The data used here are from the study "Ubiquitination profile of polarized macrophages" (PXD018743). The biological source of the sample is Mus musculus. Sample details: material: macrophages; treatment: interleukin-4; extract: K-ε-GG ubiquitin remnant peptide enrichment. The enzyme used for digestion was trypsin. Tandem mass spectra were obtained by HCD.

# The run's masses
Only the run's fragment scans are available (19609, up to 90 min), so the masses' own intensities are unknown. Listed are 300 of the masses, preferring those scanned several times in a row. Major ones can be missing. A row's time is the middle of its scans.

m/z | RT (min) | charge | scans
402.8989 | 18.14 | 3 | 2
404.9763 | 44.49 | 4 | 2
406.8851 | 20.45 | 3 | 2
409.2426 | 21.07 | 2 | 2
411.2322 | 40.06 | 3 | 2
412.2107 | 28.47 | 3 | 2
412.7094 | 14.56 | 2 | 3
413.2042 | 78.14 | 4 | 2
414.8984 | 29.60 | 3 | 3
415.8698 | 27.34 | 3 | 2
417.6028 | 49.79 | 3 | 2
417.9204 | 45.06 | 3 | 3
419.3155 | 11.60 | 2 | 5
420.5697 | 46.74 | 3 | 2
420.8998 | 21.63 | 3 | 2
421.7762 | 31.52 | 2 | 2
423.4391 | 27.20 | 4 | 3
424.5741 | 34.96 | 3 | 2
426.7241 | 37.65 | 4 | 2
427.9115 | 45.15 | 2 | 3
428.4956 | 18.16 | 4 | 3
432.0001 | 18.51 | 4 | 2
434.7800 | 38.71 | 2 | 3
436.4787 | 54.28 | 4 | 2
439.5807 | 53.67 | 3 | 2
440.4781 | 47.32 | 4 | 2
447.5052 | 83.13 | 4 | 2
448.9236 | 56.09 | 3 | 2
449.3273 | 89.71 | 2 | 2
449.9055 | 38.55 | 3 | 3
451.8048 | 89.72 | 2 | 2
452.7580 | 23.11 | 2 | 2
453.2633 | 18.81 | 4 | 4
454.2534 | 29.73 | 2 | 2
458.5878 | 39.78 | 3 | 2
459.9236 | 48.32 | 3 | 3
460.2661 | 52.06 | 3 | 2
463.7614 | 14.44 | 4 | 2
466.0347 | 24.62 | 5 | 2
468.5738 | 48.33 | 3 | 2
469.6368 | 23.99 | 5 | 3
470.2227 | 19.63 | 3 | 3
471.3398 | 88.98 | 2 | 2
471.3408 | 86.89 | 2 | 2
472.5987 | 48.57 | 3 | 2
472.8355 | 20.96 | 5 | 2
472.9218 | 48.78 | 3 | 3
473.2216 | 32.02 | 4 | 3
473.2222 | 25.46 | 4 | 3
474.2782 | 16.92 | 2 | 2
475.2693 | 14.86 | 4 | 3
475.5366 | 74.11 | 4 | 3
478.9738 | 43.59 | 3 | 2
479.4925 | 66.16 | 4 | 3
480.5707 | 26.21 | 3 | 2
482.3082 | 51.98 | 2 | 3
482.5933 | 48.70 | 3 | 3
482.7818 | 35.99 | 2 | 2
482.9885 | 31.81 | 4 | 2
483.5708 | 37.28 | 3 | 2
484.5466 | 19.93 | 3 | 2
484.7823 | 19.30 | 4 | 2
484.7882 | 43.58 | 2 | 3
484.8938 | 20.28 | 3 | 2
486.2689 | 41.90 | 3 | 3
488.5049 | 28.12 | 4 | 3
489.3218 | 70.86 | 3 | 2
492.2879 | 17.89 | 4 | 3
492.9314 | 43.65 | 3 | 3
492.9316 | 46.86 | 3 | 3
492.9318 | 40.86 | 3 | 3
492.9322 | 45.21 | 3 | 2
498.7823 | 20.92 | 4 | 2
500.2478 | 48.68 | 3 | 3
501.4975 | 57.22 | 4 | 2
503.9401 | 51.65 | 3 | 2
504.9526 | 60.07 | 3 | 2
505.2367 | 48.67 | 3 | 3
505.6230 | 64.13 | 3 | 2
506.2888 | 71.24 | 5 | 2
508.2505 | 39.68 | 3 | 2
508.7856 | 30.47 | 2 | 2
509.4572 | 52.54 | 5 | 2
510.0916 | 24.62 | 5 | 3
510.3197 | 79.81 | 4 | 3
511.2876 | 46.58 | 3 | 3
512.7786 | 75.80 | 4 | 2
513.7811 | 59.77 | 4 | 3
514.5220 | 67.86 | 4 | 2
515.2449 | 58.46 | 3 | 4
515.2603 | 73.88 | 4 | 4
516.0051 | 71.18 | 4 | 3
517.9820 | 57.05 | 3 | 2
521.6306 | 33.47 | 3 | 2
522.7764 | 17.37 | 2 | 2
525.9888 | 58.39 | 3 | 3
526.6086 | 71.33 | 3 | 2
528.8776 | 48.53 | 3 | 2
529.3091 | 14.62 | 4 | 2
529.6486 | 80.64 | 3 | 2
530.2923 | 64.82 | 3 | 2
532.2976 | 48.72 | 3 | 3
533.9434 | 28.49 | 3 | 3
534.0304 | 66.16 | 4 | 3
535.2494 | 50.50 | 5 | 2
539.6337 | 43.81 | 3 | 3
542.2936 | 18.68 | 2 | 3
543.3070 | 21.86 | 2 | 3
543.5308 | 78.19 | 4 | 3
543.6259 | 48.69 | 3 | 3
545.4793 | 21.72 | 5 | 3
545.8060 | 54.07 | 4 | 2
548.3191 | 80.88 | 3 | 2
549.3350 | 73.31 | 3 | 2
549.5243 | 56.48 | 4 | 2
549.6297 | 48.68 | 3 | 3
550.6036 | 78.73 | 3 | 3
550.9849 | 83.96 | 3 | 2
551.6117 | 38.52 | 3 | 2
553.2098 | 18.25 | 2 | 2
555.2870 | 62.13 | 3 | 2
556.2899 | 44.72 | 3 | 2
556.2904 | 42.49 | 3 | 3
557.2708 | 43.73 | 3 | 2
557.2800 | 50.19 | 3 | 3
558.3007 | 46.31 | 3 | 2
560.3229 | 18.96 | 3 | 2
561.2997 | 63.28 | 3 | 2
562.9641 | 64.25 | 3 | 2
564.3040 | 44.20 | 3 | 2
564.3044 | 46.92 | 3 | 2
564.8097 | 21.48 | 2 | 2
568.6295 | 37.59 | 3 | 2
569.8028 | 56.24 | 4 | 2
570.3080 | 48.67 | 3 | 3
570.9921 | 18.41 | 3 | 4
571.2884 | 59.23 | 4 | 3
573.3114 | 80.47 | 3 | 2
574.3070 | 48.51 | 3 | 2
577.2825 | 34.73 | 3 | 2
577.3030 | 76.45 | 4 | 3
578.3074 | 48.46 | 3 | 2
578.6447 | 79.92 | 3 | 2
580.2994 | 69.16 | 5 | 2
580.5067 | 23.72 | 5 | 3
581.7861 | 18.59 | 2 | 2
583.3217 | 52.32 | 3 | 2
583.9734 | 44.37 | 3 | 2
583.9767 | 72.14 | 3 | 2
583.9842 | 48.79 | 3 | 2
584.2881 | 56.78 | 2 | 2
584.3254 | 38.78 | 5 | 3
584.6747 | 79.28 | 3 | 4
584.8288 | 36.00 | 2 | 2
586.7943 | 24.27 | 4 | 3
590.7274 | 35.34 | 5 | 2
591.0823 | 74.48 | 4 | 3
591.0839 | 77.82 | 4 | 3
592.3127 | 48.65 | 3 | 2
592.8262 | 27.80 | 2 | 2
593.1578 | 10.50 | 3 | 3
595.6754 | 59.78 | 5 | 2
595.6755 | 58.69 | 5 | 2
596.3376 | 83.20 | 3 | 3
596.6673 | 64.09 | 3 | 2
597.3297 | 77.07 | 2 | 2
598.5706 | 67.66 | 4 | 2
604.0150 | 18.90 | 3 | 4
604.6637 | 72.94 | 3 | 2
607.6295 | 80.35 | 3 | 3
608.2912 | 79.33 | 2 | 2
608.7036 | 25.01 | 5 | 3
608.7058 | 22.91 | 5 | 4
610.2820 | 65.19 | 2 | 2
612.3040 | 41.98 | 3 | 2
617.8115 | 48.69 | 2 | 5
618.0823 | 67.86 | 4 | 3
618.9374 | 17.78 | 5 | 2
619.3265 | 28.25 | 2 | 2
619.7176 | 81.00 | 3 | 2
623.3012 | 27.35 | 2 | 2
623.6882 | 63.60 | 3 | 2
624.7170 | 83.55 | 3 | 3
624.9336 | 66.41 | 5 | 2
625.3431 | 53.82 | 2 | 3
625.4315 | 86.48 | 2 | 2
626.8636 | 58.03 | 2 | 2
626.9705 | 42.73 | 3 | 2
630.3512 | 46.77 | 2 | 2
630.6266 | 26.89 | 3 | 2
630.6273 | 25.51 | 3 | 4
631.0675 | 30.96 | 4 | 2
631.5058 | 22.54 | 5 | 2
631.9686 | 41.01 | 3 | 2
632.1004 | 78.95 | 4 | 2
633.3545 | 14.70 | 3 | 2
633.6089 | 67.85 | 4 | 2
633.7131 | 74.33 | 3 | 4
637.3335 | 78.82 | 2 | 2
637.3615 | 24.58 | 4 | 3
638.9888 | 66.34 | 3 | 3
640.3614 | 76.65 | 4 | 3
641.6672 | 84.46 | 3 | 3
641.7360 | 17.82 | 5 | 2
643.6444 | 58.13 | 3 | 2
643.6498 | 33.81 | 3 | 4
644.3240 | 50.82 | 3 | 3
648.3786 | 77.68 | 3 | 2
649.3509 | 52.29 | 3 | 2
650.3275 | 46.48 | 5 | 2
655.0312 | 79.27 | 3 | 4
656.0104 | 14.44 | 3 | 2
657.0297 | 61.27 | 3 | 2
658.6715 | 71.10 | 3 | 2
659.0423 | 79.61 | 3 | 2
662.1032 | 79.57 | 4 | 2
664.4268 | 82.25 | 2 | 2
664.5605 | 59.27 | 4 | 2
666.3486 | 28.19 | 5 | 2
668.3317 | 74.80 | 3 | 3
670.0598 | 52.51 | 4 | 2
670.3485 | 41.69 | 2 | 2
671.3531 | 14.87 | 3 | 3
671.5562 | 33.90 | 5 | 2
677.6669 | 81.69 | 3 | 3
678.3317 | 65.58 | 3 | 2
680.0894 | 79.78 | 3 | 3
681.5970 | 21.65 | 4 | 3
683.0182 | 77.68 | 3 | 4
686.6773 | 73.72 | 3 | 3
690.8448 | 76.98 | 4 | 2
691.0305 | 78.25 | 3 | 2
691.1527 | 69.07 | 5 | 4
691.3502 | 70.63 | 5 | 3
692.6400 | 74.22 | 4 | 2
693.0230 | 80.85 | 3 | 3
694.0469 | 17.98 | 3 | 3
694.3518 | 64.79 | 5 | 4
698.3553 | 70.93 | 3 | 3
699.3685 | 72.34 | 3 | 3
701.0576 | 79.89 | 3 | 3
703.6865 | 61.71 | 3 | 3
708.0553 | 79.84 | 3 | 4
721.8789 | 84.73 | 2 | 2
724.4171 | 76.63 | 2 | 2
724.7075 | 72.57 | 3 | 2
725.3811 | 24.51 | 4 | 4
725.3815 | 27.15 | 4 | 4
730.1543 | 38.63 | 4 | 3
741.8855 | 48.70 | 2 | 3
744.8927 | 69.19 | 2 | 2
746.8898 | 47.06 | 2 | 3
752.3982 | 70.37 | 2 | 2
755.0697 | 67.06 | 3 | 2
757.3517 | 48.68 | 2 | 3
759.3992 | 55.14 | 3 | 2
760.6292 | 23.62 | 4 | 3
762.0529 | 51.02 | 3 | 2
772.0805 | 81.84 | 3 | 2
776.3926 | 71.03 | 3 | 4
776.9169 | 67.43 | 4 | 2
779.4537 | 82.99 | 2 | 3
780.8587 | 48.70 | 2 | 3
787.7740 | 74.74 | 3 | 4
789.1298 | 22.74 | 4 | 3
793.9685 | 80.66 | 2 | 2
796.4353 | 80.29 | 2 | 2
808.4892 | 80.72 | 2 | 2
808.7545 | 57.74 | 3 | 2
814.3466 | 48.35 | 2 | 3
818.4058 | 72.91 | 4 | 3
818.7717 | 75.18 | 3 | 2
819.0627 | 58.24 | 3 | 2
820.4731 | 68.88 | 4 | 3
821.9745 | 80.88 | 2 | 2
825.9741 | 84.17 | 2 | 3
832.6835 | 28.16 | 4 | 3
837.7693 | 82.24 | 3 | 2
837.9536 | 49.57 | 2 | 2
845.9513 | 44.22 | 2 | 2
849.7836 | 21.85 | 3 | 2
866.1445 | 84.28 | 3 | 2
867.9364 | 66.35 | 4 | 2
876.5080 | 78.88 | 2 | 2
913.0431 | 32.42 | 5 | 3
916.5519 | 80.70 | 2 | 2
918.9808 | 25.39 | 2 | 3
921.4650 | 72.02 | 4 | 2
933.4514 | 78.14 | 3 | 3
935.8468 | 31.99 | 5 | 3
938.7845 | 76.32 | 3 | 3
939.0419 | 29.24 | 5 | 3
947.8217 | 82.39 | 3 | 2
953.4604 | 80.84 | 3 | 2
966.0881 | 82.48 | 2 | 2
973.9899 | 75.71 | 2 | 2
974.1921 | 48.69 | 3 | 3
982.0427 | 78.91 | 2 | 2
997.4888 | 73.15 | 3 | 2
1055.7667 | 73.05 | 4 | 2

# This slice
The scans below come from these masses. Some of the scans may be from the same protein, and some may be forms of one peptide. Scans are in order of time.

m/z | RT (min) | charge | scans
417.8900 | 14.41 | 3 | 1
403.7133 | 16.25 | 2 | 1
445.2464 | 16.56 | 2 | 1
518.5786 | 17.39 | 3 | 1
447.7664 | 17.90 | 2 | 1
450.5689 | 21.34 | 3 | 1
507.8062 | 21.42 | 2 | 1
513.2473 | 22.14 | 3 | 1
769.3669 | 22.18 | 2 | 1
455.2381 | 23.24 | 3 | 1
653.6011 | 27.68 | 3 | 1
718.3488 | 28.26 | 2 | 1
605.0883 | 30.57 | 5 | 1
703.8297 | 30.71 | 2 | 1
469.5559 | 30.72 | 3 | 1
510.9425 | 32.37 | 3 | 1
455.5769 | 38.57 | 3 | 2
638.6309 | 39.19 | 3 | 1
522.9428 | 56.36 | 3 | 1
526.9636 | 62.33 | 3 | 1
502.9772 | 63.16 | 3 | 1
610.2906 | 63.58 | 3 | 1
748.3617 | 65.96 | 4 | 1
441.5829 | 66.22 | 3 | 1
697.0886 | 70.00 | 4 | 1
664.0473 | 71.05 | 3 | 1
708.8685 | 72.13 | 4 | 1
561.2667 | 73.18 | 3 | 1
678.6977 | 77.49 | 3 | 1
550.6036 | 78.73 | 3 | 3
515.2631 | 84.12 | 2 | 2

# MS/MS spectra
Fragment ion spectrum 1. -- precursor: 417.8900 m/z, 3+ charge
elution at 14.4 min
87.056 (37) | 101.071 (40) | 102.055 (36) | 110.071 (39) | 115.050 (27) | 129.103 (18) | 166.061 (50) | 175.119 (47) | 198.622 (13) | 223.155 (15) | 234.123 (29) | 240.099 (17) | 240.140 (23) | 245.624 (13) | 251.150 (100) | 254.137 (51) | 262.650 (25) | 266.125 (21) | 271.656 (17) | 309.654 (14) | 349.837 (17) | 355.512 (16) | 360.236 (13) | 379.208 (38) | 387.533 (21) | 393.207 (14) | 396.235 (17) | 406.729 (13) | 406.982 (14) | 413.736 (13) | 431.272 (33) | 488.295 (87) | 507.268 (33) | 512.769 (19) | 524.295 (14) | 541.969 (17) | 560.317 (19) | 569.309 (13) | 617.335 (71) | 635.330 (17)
Explained peaks: 101.071 = immonium Q | 102.055 = immonium E | 110.071 = immonium H | 175.119 = y1 | 223.155 = a2 | 245.624 = b4-NH3++ | 251.150 = b2 | 254.137 = b4++ | 266.125 = internal-HQ | 309.654 = b5-NH3++ | 379.208 = b3 | 488.295 = y3 | 507.268 = b4 | 617.335 = y4 | 635.330 = b5
Putative peptide: IHQQQEAK[GG]R
Reliability: 99%

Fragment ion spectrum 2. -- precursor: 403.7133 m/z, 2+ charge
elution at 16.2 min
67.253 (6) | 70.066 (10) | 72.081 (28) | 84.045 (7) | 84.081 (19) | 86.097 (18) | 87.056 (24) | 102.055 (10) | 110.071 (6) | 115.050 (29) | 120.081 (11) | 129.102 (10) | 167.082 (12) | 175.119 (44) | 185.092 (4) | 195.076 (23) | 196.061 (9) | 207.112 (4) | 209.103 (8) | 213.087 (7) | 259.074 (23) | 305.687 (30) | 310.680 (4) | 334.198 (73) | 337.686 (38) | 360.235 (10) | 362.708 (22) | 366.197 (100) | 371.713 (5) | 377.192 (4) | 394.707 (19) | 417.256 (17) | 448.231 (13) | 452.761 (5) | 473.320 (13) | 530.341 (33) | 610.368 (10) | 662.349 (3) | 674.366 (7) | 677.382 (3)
Explained peaks: 84.081 = immonium K-NH3 | 86.097 = immonium L/I | 129.102 = y1-H2O | 213.087 = b2-CH4SO | 259.074 = b2-H2O | 360.235 = y3 | 371.713 = prec-CH4SO++ | 394.707 = prec-H2O++ | 417.256 = y4 | 530.341 = y5
Putative peptide: [Acetyl]-M[Oxidation]SLGRGK
Reliability: 65%

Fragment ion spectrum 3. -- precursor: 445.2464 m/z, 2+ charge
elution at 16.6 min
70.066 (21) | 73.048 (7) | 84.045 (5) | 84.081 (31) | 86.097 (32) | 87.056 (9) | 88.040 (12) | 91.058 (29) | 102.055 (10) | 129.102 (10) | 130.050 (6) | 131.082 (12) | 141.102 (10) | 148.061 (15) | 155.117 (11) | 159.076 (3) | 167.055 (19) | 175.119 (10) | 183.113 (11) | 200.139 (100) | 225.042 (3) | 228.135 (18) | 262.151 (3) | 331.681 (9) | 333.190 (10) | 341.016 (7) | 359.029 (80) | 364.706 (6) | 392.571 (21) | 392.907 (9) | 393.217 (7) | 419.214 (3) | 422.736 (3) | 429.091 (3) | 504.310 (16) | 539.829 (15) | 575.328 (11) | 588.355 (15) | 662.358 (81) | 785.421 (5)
Explained peaks: 86.097 = immonium L/I | 87.056 = a1 | 131.082 = internal-AS-CO | 159.076 = internal-AS | 175.119 = y1 | 200.139 = a2 | 228.135 = b2 | 262.151 = y2 | 331.681 = y5++ | 333.190 = y3 | 575.328 = y4 | 662.358 = y5
Putative peptide: NISK[GG]ASR
Reliability: 85%

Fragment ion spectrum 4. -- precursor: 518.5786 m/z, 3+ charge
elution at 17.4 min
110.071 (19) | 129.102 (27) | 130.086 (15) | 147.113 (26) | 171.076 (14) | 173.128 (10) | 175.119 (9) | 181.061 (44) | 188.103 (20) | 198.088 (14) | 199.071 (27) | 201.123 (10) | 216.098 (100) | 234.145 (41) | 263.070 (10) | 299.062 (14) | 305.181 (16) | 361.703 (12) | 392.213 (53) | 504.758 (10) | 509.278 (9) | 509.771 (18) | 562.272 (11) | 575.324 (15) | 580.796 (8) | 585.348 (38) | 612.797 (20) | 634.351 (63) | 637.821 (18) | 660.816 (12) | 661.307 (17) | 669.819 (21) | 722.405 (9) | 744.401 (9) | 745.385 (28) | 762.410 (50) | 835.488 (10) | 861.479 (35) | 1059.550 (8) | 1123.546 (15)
Explained peaks: 129.102 = y1-H2O | 130.086 = y1-NH3 | 147.113 = y1 | 188.103 = a2 | 198.088 = b2-H2O | 199.071 = b2-NH3 | 216.098 = b2 | 234.145 = y2 | 263.070 = internal-DM[Oxidation] | 305.181 = y3 | 392.213 = y4 | 504.758 = y8++ | 562.272 = y9++ | 580.796 = y10-CH4SO++ | 612.797 = y10++ | 634.351 = y5 | 637.821 = y11-CH4SO++ | 660.816 = y11-H2O++ | 661.307 = y11-NH3++ | 669.819 = y11++ | 744.401 = y6-H2O | 745.385 = y6-NH3 | 762.410 = y6 | 861.479 = y7 | 1123.546 = y9
Putative peptide: SQNTDM[Oxidation]VQK[GG]SASK
Reliability: 99%

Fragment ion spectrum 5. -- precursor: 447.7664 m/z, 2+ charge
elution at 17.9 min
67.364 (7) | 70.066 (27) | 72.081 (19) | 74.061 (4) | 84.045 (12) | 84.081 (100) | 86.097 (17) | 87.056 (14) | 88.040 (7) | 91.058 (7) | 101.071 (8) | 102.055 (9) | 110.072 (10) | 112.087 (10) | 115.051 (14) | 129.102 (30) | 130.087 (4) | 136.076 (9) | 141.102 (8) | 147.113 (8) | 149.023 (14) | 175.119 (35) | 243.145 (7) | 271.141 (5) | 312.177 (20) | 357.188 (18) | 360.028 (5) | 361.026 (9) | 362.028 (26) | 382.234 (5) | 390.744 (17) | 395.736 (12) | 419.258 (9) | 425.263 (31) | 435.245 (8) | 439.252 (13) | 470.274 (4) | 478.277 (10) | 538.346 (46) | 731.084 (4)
Explained peaks: 86.097 = immonium L/I | 110.072 = immonium H | 112.087 = immonium R-NH3 | 175.119 = y1 | 312.177 = y2 | 357.188 = b3 | 382.234 = y6-H2O++ | 425.263 = y3 | 439.252 = prec-NH3++ | 470.274 = b4 | 538.346 = y4
Putative peptide: [Acetyl]-ASRLLHR
Reliability: 55%

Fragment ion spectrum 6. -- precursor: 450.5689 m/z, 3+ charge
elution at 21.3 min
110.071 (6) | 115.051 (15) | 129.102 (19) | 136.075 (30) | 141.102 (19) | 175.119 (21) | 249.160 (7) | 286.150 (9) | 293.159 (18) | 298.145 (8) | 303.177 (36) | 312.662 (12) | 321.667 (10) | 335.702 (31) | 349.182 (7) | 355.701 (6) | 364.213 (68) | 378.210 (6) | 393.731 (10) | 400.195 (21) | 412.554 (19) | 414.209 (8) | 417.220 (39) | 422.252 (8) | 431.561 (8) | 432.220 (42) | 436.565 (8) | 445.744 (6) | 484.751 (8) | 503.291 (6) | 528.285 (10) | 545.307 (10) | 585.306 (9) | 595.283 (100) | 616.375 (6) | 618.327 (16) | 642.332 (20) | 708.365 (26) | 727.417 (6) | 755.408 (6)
Explained peaks: 136.075 = immonium Y | 175.119 = y1 | 286.150 = y2-NH3 | 298.145 = y4++ | 303.177 = y2 | 312.662 = b4-H2O++ | 321.667 = b4++ | 378.210 = b5++ | 400.195 = b3 | 414.209 = y3-H2O | 432.220 = y3 | 595.283 = y4 | 642.332 = b4 | 708.365 = y5 | 727.417 = a5 | 755.408 = b5
Putative peptide: RNEK[GG]IYEQR
Reliability: 99%

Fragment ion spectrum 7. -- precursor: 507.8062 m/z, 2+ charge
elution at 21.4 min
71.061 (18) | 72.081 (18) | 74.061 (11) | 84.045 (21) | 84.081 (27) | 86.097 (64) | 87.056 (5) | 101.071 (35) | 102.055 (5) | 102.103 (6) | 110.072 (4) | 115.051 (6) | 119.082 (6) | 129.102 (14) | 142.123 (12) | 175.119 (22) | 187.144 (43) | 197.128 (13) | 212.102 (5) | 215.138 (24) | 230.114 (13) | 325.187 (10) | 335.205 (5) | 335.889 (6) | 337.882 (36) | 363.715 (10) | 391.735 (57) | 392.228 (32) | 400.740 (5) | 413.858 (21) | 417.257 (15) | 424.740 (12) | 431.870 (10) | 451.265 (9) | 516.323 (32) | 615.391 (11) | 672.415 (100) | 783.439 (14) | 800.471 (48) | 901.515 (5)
Explained peaks: 72.081 = immonium V | 74.061 = immonium T | 84.045 = immonium Q-NH3 | 86.097 = immonium L/I | 101.071 = immonium Q | 175.119 = y1 | 187.144 = a2 | 197.128 = b2-H2O | 212.102 = internal-TQ-H2O | 215.138 = b2 | 230.114 = internal-TQ | 325.187 = b3-H2O | 392.228 = y6-NH3++ | 400.740 = y6++ | 417.257 = y2 | 451.265 = y7++ | 516.323 = y3 | 615.391 = y4 | 672.415 = y5 | 783.439 = y6-NH3 | 800.471 = y6 | 901.515 = y7
Putative peptide: LTQGVVK[GG]R
Reliability: 99%

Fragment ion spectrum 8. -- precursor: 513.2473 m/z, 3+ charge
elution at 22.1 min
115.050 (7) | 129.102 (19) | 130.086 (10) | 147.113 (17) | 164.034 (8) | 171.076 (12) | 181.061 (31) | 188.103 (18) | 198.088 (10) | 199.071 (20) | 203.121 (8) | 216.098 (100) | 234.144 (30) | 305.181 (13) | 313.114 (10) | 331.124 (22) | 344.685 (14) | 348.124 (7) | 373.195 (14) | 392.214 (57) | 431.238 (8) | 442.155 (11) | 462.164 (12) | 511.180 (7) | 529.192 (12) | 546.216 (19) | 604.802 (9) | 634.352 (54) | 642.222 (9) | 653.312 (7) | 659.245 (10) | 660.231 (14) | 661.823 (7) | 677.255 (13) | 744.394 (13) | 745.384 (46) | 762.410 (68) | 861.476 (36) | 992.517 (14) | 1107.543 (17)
Relative to scan 4, this peptide measures about 15.99 Da lighter. Recurring here: that scan's b2, y1, y2, y3, y4, y5, y6 and y7. Moved by the same mass, divided by the ion's charge: scan 4's y9 to 1107.543, y10++ to 604.802, y11++ to 661.823.
Explained peaks: 129.102 = y1-H2O | 130.086 = y1-NH3 | 147.113 = y1 | 188.103 = a2 | 198.088 = b2-H2O | 199.071 = b2-NH3 | 216.098 = b2 | 234.144 = y2 | 305.181 = y3 | 313.114 = b3-NH3 | 331.124 = internal-NTD | 348.124 = internal-TDM | 373.195 = y6-NH3++ | 392.214 = y4 | 431.238 = y7++ | 462.164 = internal-NTDM | 529.192 = b5-NH3 | 546.216 = b5 | 604.802 = y10++ | 634.352 = y5 | 653.312 = y11-NH3++ | 659.245 = b6-H2O | 660.231 = b6-NH3 | 661.823 = y11++ | 677.255 = b6 | 744.394 = y6-H2O | 745.384 = y6-NH3 | 762.410 = y6 | 861.476 = y7 | 992.517 = y8 | 1107.543 = y9
Putative peptide: SQNTDMVQK[GG]SASK
Reliability: 99%

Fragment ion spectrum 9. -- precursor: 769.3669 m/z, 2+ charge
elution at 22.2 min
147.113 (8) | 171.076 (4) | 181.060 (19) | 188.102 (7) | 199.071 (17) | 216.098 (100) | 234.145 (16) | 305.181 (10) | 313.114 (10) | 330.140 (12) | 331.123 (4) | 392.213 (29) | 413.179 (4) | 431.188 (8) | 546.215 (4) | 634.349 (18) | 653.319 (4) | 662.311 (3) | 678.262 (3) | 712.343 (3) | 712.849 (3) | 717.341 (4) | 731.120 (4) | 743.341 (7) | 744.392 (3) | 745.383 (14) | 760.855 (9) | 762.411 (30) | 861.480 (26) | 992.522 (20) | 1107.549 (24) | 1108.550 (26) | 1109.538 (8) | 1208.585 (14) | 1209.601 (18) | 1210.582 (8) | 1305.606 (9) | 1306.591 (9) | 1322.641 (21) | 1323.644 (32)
Same neutral mass as scan 8, at another charge and at about the same time. Shared peaks include scan 8's y2, y3, y4, y5, y6, y7, y8 and y9.
Explained peaks: 147.113 = y1 | 188.102 = a2 | 199.071 = b2-NH3 | 216.098 = b2 | 234.145 = y2 | 305.181 = y3 | 313.114 = b3-NH3 | 330.140 = b3 | 331.123 = internal-NTD | 392.213 = y4 | 413.179 = b4-H2O | 431.188 = b4 | 546.215 = b5 | 634.349 = y5 | 717.341 = y12-NH3++ | 744.392 = y6-H2O | 745.383 = y6-NH3 | 760.855 = prec-NH3++ | 762.411 = y6 | 861.480 = y7 | 992.522 = y8 | 1107.549 = y9 | 1108.550 = y9 isotope | 1208.585 = y10 | 1305.606 = y11-NH3 | 1322.641 = y11 | 1323.644 = y11 isotope
Putative peptide: SQNTDMVQK[GG]SASK
Reliability: 99%

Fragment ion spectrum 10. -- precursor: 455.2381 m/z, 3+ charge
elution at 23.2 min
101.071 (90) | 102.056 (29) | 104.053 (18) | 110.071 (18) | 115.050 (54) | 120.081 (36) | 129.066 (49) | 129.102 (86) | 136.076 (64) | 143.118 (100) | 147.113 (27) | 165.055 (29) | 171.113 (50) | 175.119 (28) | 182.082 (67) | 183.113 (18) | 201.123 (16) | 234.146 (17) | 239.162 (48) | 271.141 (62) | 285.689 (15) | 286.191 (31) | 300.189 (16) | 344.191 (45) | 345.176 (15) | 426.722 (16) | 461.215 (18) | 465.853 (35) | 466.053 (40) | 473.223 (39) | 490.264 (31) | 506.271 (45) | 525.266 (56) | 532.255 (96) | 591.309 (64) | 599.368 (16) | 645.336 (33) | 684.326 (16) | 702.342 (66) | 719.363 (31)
Explained peaks: 101.071 = immonium Q | 104.053 = immonium M | 129.102 = y1-H2O | 147.113 = y1 | 234.146 = y2 | 344.191 = y3-H2O | 345.176 = y3-NH3 | 461.215 = b3 | 490.264 = y4 | 532.255 = b4 | 591.309 = y5 | 645.336 = b5 | 702.342 = y6-NH3 | 719.363 = y6
Putative peptide: SK[GG]MAIQTQQSK
Reliability: 99%

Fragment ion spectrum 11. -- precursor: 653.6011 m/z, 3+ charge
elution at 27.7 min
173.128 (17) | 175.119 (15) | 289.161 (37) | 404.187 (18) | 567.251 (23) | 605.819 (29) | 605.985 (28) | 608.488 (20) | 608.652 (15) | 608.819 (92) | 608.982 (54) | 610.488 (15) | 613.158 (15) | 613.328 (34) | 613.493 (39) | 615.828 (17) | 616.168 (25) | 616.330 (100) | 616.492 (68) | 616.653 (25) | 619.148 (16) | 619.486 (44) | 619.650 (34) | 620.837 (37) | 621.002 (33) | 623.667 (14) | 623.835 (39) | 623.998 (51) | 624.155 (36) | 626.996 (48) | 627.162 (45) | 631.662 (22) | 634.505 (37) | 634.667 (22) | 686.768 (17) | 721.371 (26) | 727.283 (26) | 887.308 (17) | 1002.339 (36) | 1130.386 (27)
Explained peaks: 175.119 = y1 | 289.161 = y2 | 404.187 = y3 | 567.251 = y4 | 686.768 = y9++ | 727.283 = y5 | 887.308 = y6 | 1002.339 = y7 | 1130.386 = y8
Putative peptide: ANQC[Carbamidomethyl]LK[GG]QDC[Carbamidomethyl]C[Carbamidomethyl]YDNR
Reliability: 99%

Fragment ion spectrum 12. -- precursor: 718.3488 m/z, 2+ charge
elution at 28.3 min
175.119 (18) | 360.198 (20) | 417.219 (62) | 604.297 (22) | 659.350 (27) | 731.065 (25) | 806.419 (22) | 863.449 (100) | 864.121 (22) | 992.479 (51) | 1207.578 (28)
Explained peaks: 175.119 = y1 | 360.198 = y3 | 417.219 = y4 | 604.297 = y11++ | 659.350 = y5 | 806.419 = y6 | 863.449 = y7 | 992.479 = y8 | 1207.578 = y11
Putative peptide: IDGGTEGFK[GG]GNAR
Reliability: 99%

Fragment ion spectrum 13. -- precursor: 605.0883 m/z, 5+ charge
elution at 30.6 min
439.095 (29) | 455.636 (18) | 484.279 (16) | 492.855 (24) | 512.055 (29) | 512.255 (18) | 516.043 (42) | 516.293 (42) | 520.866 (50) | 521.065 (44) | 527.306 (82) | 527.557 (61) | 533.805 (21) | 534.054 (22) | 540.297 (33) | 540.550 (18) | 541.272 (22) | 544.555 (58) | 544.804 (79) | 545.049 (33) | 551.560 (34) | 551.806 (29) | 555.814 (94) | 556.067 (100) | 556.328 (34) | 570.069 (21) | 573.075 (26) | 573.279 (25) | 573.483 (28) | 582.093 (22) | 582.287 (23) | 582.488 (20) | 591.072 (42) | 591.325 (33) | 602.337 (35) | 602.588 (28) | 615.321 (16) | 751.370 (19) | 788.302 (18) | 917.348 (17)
Explained peaks: -
Putative peptide: unidentified

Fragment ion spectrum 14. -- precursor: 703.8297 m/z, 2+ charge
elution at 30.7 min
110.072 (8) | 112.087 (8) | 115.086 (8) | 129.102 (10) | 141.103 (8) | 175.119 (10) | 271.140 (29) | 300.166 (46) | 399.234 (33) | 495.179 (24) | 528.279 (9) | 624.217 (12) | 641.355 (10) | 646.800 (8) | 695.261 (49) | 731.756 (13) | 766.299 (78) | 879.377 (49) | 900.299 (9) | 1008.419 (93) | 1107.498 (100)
Explained peaks: 112.087 = immonium R-NH3 | 175.119 = y1 | 300.166 = b2 | 399.234 = b3 | 495.179 = y3 | 528.279 = b4 | 624.217 = y4 | 641.355 = b5 | 695.261 = y5 | 766.299 = y6 | 879.377 = y7 | 1008.419 = y8 | 1107.498 = y9
Putative peptide: GK[GG]VELAAEC[Carbamidomethyl]C[Carbamidomethyl]R
Reliability: 99%

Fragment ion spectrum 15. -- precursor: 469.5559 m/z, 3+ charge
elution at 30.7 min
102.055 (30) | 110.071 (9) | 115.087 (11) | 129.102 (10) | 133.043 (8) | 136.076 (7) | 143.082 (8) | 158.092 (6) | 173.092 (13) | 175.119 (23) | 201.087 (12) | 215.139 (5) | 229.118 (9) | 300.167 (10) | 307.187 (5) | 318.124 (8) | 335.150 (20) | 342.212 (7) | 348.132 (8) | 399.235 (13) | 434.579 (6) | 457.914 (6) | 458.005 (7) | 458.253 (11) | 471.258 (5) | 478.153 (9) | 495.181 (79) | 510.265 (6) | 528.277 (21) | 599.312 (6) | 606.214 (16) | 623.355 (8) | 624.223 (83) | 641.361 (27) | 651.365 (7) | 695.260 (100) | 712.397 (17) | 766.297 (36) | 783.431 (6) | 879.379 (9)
Same neutral mass as scan 14, in a different charge state and at about the same time. Shared peaks include that scan's b4, b5, y1, y3, y4, y5, y6 and y7.
Explained peaks: 102.055 = immonium E | 115.087 = internal-AA-CO | 133.043 = immonium C(cam) | 143.082 = internal-AA | 158.092 = y1-NH3 | 173.092 = internal-AE-CO | 175.119 = y1 | 201.087 = internal-AE | 229.118 = internal-VE | 300.167 = b2 | 318.124 = y2-NH3 | 335.150 = y2 | 342.212 = internal-K[GG]V | 348.132 = y5++ | 399.235 = b3 | 471.258 = internal-K[GG]VE | 478.153 = y3-NH3 | 495.181 = y3 | 510.265 = b4-H2O | 528.277 = b4 | 606.214 = y4-H2O | 623.355 = b5-H2O | 624.223 = y4 | 641.361 = b5 | 695.260 = y5 | 712.397 = b6 | 766.297 = y6 | 783.431 = b7 | 879.379 = y7
Putative peptide: GK[GG]VELAAEC[Carbamidomethyl]C[Carbamidomethyl]R
Reliability: 99%

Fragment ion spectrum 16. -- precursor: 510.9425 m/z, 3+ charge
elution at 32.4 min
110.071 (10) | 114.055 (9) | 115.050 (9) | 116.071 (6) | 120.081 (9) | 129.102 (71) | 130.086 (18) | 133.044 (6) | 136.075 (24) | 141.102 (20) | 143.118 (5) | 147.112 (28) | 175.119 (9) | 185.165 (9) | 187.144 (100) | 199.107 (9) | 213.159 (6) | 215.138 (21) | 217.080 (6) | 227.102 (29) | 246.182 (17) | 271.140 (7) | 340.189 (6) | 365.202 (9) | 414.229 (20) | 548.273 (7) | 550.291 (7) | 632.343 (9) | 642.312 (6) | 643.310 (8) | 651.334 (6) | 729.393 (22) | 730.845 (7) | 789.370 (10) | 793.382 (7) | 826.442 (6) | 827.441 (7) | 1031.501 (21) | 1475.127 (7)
Explained peaks: -
Putative peptide: no confident match

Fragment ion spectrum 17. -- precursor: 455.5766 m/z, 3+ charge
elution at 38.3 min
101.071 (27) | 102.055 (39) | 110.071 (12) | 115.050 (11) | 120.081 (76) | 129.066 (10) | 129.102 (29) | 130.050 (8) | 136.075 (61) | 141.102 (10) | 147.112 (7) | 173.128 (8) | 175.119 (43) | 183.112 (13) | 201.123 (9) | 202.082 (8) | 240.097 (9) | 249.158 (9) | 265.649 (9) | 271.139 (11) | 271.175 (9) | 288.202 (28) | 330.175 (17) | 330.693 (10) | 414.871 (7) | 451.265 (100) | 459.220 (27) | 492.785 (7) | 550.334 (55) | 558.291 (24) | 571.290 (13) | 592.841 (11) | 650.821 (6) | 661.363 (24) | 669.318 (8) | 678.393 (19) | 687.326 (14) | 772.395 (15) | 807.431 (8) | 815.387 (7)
Explained peaks: 101.071 = immonium Q | 102.055 = immonium E | 136.075 = immonium Y | 175.119 = y1 | 271.175 = y2-NH3 | 288.202 = y2 | 330.175 = b2 | 451.265 = y3 | 459.220 = b3 | 550.334 = y4 | 558.291 = b4 | 661.363 = y5-NH3 | 669.318 = b5-H2O | 678.393 = y5 | 687.326 = b5 | 807.431 = y6 | 815.387 = b6
Putative peptide: SK[GG]EVEQVYLR
Reliability: 99%

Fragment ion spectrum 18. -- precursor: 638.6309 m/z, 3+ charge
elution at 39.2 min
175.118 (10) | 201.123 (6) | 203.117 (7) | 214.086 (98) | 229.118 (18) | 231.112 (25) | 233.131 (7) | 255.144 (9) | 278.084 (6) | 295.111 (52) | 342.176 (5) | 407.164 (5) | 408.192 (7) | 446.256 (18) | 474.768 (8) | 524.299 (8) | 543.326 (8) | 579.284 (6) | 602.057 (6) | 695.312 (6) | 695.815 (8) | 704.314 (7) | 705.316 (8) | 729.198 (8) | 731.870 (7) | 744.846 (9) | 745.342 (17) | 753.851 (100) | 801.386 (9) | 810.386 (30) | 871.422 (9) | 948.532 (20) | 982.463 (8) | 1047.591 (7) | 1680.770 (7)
Explained peaks: 231.112 = b2-CH4SO | 255.144 = y2 | 295.111 = b2 | 342.176 = y3 | 407.164 = internal-PGDH | 408.192 = b3 | 705.316 = y12++ | 744.846 = y13-H2O++ | 745.342 = y13-NH3++ | 753.851 = y13++ | 801.386 = y14-H2O++ | 810.386 = y14++ | 871.422 = y7 | 982.463 = y8-NH3
Putative peptide: FM[Oxidation]LPGDHTQGEK[GG]TSHV
Reliability: 90%

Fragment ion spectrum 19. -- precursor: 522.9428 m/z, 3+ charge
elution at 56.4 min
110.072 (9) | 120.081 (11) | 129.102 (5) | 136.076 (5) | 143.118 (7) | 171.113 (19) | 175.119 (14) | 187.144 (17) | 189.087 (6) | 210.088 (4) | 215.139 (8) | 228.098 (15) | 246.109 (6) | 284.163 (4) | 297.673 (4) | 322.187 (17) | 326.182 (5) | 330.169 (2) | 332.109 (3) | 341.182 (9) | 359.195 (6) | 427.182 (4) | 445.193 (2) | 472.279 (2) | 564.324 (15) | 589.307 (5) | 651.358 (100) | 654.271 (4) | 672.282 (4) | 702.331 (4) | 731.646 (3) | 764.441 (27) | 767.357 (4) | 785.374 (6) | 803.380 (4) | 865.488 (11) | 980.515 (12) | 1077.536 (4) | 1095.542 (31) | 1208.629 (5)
Explained peaks: 120.081 = immonium F | 143.118 = a2 | 171.113 = b2 | 175.119 = y1 | 187.144 = internal-TI-CO | 189.087 = internal-ST | 215.139 = internal-TI | 228.098 = internal-GST-H2O | 246.109 = internal-GST | 322.187 = y2 | 326.182 = y4++ | 332.109 = internal-DDT | 341.182 = b4-H2O | 359.195 = b4 | 445.193 = internal-TIDD | 472.279 = b5 | 564.324 = y3 | 651.358 = y4 | 702.331 = b7 | 764.441 = y5 | 785.374 = b8-H2O | 803.380 = b8 | 865.488 = y6 | 980.515 = y7 | 1077.536 = y8-H2O | 1095.542 = y8 | 1208.629 = y9
Putative peptide: IGSTIDDTISK[GG]FR
Reliability: 99%

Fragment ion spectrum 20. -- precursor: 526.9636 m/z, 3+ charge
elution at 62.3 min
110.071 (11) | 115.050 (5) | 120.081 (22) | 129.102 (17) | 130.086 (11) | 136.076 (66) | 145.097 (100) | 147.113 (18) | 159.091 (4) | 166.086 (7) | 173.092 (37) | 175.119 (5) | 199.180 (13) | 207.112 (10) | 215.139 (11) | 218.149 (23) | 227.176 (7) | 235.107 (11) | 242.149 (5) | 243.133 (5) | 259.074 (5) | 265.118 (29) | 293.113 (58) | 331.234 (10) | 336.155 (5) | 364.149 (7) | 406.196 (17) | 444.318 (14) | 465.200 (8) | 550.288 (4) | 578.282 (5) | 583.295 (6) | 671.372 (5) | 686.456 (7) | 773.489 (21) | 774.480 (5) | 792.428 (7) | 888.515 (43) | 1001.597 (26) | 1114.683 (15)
Explained peaks: 129.102 = y1-H2O | 130.086 = y1-NH3 | 136.076 = immonium Y | 145.097 = a2 | 147.113 = y1 | 173.092 = b2 | 199.180 = internal-LL-CO | 207.112 = internal-AY-CO | 215.139 = internal-EL-CO | 218.149 = y2 | 227.176 = internal-LL | 235.107 = internal-AY | 243.133 = internal-EL | 265.118 = internal-YE-CO | 293.113 = internal-YE | 331.234 = y3 | 336.155 = b3 | 364.149 = internal-AYE | 406.196 = internal-YEL | 444.318 = y4 | 465.200 = b4 | 550.288 = a5 | 578.282 = b5 | 686.456 = y5 | 773.489 = y6 | 888.515 = y7 | 1001.597 = y8 | 1114.683 = y9
Putative peptide: TAYELLDSK[GG]LLAK
Reliability: 99%

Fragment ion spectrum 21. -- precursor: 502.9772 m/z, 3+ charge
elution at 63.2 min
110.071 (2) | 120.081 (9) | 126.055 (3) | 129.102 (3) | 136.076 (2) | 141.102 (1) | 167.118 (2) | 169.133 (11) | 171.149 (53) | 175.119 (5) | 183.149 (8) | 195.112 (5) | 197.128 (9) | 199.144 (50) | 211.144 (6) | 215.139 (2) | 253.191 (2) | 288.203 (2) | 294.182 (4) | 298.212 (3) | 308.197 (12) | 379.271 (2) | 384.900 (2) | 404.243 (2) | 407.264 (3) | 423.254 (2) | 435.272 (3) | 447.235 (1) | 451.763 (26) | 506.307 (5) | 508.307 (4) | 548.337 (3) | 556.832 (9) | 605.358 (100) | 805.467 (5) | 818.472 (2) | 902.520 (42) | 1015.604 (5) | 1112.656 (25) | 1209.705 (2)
Explained peaks: 120.081 = immonium F | 167.118 = internal-PP-CO | 169.133 = internal-VP-CO | 171.149 = a2 | 175.119 = y1 | 183.149 = internal-PL-CO | 195.112 = internal-PP | 197.128 = internal-VP | 199.144 = b2 | 211.144 = internal-PL | 288.203 = y2 | 294.182 = internal-VPP | 298.212 = b3 | 308.197 = internal-PPL | 407.264 = internal-VPPL | 435.272 = y3 | 451.763 = y7++ | 506.307 = y4 | 508.307 = y8++ | 556.832 = y9++ | 605.358 = y10++ | 805.467 = y6 | 902.520 = y7 | 1015.604 = y8 | 1112.656 = y9 | 1209.705 = y10
Putative peptide: VVVPPLPGK[GG]AFLR
Reliability: 99%

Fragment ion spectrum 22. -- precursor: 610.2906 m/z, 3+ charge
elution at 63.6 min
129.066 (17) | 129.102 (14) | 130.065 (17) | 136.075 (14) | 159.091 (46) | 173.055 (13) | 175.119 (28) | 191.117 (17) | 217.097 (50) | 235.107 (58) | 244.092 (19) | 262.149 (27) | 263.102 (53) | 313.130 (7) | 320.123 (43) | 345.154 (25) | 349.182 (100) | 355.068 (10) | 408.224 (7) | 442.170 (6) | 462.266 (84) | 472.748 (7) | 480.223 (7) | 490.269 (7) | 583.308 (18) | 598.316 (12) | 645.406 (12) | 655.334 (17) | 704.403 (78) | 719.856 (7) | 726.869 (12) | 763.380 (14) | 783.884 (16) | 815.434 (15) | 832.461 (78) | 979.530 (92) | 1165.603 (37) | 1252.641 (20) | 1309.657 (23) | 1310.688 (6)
Explained peaks: 129.066 = internal-GA | 159.091 = immonium W | 173.055 = internal-DG | 175.119 = y1 | 235.107 = a2 | 244.092 = internal-DGA | 262.149 = y2 | 263.102 = b2 | 320.123 = b3 | 349.182 = y3 | 408.224 = y6-NH3++ | 462.266 = y4 | 490.269 = y7++ | 583.308 = y8++ | 655.334 = y10++ | 704.403 = y5 | 719.856 = y11++ | 783.884 = y13++ | 815.434 = y6-NH3 | 832.461 = y6 | 979.530 = y7 | 1165.603 = y8 | 1252.641 = y9 | 1309.657 = y10
Putative peptide: FDGAEGSWFQK[GG]ISSR
Reliability: 99%

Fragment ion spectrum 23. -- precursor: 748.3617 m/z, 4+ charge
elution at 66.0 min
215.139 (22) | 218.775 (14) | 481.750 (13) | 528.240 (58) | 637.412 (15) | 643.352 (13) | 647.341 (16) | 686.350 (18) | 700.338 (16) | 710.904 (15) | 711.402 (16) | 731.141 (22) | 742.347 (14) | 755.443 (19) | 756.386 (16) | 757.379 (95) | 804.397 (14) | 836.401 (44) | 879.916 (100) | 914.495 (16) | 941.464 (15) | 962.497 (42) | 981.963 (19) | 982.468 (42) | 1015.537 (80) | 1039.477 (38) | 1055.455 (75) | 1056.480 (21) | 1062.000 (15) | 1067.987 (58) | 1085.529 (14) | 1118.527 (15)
Explained peaks: 686.350 = b5 | 756.386 = y12++ | 757.379 = b6 | 804.397 = y6 | 836.401 = y13++ | 879.916 = y14++ | 941.464 = y7 | 981.963 = y16++ | 982.468 = y16++ isotope | 1039.477 = y17++ | 1067.987 = y18++ | 1085.529 = b10
Putative peptide: K[GG]TNDLAVGDGFSC[Carbamidomethyl]LESQLHEHYSLR
Reliability: 90%

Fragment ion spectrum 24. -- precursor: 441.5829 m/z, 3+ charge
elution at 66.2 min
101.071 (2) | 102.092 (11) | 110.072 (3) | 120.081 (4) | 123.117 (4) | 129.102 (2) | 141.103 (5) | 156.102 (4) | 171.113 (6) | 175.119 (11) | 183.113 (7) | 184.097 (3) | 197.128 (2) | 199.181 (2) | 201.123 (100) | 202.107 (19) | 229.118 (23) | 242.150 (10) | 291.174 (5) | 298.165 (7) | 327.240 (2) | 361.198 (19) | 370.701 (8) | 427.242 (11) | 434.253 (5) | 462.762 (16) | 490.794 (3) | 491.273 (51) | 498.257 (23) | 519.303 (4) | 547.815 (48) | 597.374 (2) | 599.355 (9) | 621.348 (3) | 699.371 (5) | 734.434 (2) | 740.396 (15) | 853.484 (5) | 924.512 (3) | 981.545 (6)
Explained peaks: 110.072 = immonium H | 171.113 = internal-LG | 175.119 = y1 | 201.123 = a2 | 229.118 = b2 | 242.150 = internal-LGA | 361.198 = y2 | 370.701 = y4++ | 427.242 = y5++ | 462.762 = y6++ | 491.273 = y7++ | 498.257 = y3 | 547.815 = y8++ | 740.396 = y4 | 853.484 = y5 | 924.512 = y6 | 981.545 = y7
Putative peptide: DLLGALK[GG]HWR
Reliability: 99%

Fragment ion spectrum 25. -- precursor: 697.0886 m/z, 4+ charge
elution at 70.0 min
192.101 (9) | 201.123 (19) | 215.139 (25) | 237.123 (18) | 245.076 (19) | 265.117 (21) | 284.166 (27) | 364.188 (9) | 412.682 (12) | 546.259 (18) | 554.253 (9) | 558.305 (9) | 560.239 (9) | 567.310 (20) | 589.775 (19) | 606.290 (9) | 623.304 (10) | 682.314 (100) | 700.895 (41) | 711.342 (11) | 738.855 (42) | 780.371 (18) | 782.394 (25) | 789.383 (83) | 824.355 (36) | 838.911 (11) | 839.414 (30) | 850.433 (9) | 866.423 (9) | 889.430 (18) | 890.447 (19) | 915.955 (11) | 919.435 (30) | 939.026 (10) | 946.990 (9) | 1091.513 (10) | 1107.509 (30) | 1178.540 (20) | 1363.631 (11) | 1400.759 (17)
Explained peaks: 201.123 = internal-TV | 215.139 = internal-TL | 237.123 = a2 | 265.117 = b2 | 284.166 = y2 | 554.253 = y9++ | 589.775 = y10++ | 606.290 = b5 | 682.314 = y12++ | 711.342 = y5 | 738.855 = y13++ | 780.371 = y14-H2O++ | 782.394 = y6 | 789.383 = y14++ | 824.355 = b6 | 838.911 = y15++ | 889.430 = y16++ | 915.955 = y17-H2O++ | 919.435 = y7 | 1091.513 = b9-H2O | 1107.509 = y9 | 1178.540 = y10 | 1363.631 = y12
Putative peptide: YTLNNW[Dioxidation]LATVTLGQAGMHATYYHK
Reliability: 90%

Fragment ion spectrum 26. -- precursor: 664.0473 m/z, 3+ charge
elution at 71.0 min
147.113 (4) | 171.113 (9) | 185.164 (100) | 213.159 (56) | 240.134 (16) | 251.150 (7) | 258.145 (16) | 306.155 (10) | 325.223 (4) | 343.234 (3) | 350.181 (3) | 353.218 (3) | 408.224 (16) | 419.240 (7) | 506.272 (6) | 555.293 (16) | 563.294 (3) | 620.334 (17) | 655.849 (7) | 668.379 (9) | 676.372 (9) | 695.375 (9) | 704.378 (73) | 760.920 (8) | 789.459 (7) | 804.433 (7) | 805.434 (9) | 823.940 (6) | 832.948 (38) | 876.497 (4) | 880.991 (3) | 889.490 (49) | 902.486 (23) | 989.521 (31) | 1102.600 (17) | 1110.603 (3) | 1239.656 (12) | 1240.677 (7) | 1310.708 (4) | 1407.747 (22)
Explained peaks: 147.113 = y1 | 171.113 = internal-IG | 185.164 = a2 | 213.159 = b2 | 240.134 = internal-IGS-H2O | 251.150 = internal-HL | 258.145 = internal-IGS | 306.155 = internal-PAH | 408.224 = y4 | 419.240 = internal-LPAH | 506.272 = internal-PAHLS | 555.293 = y5 | 620.334 = y11++ | 655.849 = y12++ | 668.379 = y6 | 695.375 = y13-H2O++ | 704.378 = y13++ | 760.920 = y14++ | 804.433 = y15++ | 805.434 = y7 | 823.940 = y16-H2O++ | 832.948 = y16++ | 889.490 = y17++ | 902.486 = y8 | 989.521 = y9 | 1102.600 = y10 | 1239.656 = y11 | 1310.708 = y12 | 1407.747 = y13
Putative peptide: LVIGSLPAHLSPHLFGGFK
Reliability: 99%

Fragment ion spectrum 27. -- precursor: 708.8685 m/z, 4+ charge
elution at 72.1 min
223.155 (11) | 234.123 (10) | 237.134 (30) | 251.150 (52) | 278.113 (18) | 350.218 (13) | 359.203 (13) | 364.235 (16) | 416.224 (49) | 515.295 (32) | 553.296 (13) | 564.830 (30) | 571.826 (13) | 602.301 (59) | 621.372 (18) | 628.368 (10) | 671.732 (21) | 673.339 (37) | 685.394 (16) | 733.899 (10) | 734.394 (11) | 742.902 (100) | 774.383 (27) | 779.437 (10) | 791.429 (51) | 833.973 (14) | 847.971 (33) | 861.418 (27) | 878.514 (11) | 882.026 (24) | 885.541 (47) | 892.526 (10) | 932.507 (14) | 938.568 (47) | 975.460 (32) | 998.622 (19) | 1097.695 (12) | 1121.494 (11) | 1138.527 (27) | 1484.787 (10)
Explained peaks: 237.134 = b2 | 278.113 = internal-YN | 350.218 = b3 | 359.203 = y3 | 416.224 = y4 | 553.296 = internal-PILND | 571.826 = b10++ | 602.301 = y5 | 628.368 = b11++ | 673.339 = y6 | 685.394 = b12++ | 733.899 = b13-H2O++ | 734.394 = b13-NH3++ | 742.902 = b13++ | 774.383 = y7 | 791.429 = b14++ | 847.971 = b15++ | 861.418 = y8 | 932.507 = b8 | 975.460 = y9 | 1121.494 = y10-NH3 | 1138.527 = y10 | 1484.787 = b13
Putative peptide: VHLQFLGHPILNDPIYNSTAWGPSR
Reliability: 99%
Looks chimeric with: IHLGSVTALHVLPGLLVTASK (3+), giving 251.150 = b2 | 364.235 = b3 | 779.437 = b8 | 885.541 = y9 | 892.526 = b9 | 998.622 = y10 | 1097.695 = y11

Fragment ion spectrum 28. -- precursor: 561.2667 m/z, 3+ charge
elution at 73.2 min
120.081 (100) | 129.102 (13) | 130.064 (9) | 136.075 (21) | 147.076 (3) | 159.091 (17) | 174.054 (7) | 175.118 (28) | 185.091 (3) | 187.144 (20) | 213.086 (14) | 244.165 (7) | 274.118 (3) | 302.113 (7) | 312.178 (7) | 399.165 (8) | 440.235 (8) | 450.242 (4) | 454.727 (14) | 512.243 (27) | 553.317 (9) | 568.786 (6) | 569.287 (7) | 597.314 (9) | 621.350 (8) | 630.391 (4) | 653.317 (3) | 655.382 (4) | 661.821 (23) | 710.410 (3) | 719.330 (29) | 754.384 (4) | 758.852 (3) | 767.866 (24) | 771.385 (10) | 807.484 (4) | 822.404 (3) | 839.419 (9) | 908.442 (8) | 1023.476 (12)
Explained peaks: 120.081 = immonium F | 159.091 = immonium W | 175.118 = y1 | 185.091 = internal-PD-CO | 213.086 = internal-PD | 274.118 = internal-DW-CO | 302.113 = internal-DW | 312.178 = y2 | 399.165 = internal-PDW | 440.235 = y3 | 454.727 = y6++ | 512.243 = y7++ | 553.317 = y4 | 568.786 = y8++ | 569.287 = y8++ isotope | 653.317 = y9-NH3++ | 661.821 = y9++ | 719.330 = y10++ | 758.852 = y11-H2O++ | 767.866 = y11++ | 771.385 = y5 | 908.442 = y6 | 1023.476 = y7
Putative peptide: FPDWLDHW[Dioxidation]LQHR
Reliability: 90%

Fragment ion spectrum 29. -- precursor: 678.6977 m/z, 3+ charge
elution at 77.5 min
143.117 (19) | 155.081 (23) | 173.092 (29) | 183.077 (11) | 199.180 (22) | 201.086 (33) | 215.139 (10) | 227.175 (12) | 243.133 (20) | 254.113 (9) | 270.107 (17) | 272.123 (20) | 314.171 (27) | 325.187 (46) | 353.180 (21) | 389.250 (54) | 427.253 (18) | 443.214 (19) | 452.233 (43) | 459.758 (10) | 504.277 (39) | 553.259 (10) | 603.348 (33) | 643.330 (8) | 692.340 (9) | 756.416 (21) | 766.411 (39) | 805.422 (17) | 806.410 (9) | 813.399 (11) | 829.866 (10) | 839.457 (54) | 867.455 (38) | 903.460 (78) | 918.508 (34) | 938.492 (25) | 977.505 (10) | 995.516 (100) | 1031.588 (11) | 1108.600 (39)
Explained peaks: 173.092 = a2 | 183.077 = b2-H2O | 199.180 = internal-LL-CO | 201.086 = b2 | 215.139 = internal-LE-CO | 227.175 = internal-LL | 243.133 = internal-LE | 254.113 = b3-H2O | 272.123 = b3 | 314.171 = internal-EAL | 353.180 = b4-H2O | 389.250 = y2 | 427.253 = internal-ALEL | 443.214 = internal-EALE | 504.277 = y3 | 553.259 = b6-H2O | 603.348 = y4 | 766.411 = y5 | 813.399 = b8 | 867.455 = y6 | 938.492 = y7 | 977.505 = y8-H2O | 995.516 = y8 | 1108.600 = y9
Putative peptide: EAAVEALELLGATYVDK[GG]K
Reliability: 99%

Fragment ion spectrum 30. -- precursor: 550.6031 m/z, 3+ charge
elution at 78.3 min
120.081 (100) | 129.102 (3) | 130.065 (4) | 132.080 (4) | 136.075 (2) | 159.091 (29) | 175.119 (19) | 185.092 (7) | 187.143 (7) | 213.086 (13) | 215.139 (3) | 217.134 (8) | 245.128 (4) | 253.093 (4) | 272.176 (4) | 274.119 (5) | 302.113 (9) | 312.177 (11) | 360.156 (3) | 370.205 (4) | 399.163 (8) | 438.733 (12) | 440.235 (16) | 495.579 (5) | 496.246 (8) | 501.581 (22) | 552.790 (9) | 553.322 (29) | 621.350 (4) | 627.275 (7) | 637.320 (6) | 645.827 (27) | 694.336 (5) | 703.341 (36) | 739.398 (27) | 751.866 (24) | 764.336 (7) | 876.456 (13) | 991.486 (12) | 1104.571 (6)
Compared with scan 28, the neutral mass is about 31.99 Da lighter. The peaks in common include scan 28's y1, y2, y3 and y4. Shifted by that mass, divided by the ion's charge: that scan's y5 to 739.398, y6 to 876.456, y6++ to 438.733, y7 to 991.486, y7++ to 496.246.
Explained peaks: 120.081 = immonium F | 159.091 = immonium W | 175.119 = y1 | 185.092 = internal-PD-CO | 213.086 = internal-PD | 217.134 = a2 | 245.128 = b2 | 253.093 = internal-DH | 274.119 = internal-DW-CO | 302.113 = internal-DW | 312.177 = y2 | 360.156 = b3 | 370.205 = y5++ | 399.163 = internal-PDW | 438.733 = y6++ | 440.235 = y3 | 496.246 = y7++ | 501.581 = y11+++ | 552.790 = y8++ | 553.322 = y4 | 627.275 = internal-PDWLD | 645.827 = y9++ | 694.336 = y10-H2O++ | 703.341 = y10++ | 739.398 = y5 | 751.866 = y11++ | 764.336 = internal-PDWLDH | 876.456 = y6 | 991.486 = y7 | 1104.571 = y8
Putative peptide: FPDWLDHWLQHR
Reliability: 99%

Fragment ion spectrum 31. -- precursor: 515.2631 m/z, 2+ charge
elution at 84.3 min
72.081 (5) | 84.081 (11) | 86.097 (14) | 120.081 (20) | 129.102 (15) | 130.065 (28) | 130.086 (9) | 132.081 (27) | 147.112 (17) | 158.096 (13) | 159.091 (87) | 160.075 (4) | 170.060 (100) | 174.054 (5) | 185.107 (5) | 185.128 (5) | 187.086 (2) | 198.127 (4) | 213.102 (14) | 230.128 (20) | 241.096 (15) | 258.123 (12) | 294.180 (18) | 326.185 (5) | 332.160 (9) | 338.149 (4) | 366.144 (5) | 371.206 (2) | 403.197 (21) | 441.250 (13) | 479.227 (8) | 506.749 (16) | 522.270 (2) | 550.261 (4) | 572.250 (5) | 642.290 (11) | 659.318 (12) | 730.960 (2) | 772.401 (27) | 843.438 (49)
Explained peaks: -
Putative peptide: not identified

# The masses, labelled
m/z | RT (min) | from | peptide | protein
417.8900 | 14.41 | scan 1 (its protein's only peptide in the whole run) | IHQQQEAK[GG]R | Tmem198b (rests on one peptide)
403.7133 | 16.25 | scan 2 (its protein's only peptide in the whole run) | [Acetyl]-M[Oxidation]SLGRGK (uncertain) | Nipa2, if the peptide is right (rests on one peptide)
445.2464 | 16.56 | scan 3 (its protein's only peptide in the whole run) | NISK[GG]ASR | S1pr1 (rests on one peptide)
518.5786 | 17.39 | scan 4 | SQNTDM[Oxidation]VQK[GG]SASK | Clint1
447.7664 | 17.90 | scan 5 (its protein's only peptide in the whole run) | [Acetyl]-ASRLLHR (uncertain) | Ppm1j (or a close relative), if the peptide is right (rests on one peptide)
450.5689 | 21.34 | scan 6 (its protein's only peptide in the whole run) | RNEK[GG]IYEQR | Lat2 (rests on one peptide)
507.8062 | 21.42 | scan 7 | LTQGVVK[GG]R | Uba3
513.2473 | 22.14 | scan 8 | SQNTDMVQK[GG]SASK | Clint1
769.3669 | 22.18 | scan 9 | SQNTDMVQK[GG]SASK | Clint1
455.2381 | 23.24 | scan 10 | SK[GG]MAIQTQQSK | Tomm40
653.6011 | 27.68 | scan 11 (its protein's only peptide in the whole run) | ANQC[Carbamidomethyl]LK[GG]QDC[Carbamidomethyl]C[Carbamidomethyl]YDNR | Oasl1 (rests on one peptide)
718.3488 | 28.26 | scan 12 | IDGGTEGFK[GG]GNAR | Uba3
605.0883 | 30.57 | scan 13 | not assigned | -
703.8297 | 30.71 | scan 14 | GK[GG]VELAAEC[Carbamidomethyl]C[Carbamidomethyl]R | Arhgef1
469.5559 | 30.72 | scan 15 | GK[GG]VELAAEC[Carbamidomethyl]C[Carbamidomethyl]R | Arhgef1
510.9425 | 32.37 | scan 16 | not assigned | -
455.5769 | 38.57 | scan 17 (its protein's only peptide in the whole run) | SK[GG]EVEQVYLR | Metrnl (rests on one peptide)
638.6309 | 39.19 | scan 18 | FM[Oxidation]LPGDHTQGEK[GG]TSHV | Steap3
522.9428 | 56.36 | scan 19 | IGSTIDDTISK[GG]FR | Clint1
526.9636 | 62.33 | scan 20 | TAYELLDSK[GG]LLAK | Fem1aa (or a close relative)
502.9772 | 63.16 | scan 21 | VVVPPLPGK[GG]AFLR | Snx3
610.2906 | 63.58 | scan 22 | FDGAEGSWFQK[GG]ISSR | Arhgef1
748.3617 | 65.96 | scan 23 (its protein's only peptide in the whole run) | K[GG]TNDLAVGDGFSC[Carbamidomethyl]LESQLHEHYSLR | Ptpn22 (rests on one peptide)
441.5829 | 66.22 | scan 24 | DLLGALK[GG]HWR | Fem1aa (or a close relative)
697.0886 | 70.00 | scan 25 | YTLNNW[Dioxidation]LATVTLGQAGMHATYYHK | Tomm40
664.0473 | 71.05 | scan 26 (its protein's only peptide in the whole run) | LVIGSLPAHLSPHLFGGFK | Znrf2 (rests on one peptide)
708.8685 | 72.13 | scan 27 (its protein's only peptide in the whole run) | VHLQFLGHPILNDPIYNSTAWGPSR | Rpusd2 (rests on one peptide)
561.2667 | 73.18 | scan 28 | FPDWLDHW[Dioxidation]LQHR | Steap3
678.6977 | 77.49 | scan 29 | EAAVEALELLGATYVDK[GG]K | Fem1aa (or a close relative)
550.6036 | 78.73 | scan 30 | FPDWLDHWLQHR | Steap3
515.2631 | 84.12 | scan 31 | not assigned | -

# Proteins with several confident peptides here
- Scans 4, 8, 9 and 19: 2 peptides of Clathrin interactor 1 (Clint1, Q99KN9). These scans cover residues 216-228 and 465-477 of its 631 residues.
- Scans 7 and 12: 2 peptides of NEDD8-activating enzyme E1 catalytic subunit (Uba3, Q8C878). These scans cover residues 199-211 and 301-308 of its 462 residues.
- Scans 10 and 25: 2 peptides of Mitochondrial import receptor subunit TOM40 homolog (Tomm40, Q9QYA2). These scans cover residues 174-184 and 254-277 of its 361 residues.
- Scans 14, 15 and 22: 2 peptides of Rho guanine nucleotide exchange factor 1 (Arhgef1, Q61210). These scans cover residues 499-513 and 585-595 of its 920 residues.
- Scans 18, 28 and 30: 2 peptides of Metalloreductase STEAP3 (Steap3, Q8CI59). These scans cover residues 291-302 and 473-488 of its 488 residues.
- Scans 20, 24 and 29: 3 peptides of Protein fem-1 homolog A-A (Fem1aa, Q9Z2G1). These scans cover residues 280-297, 299-308 and 601-613 of its 654 residues. Each could also come from a close relative.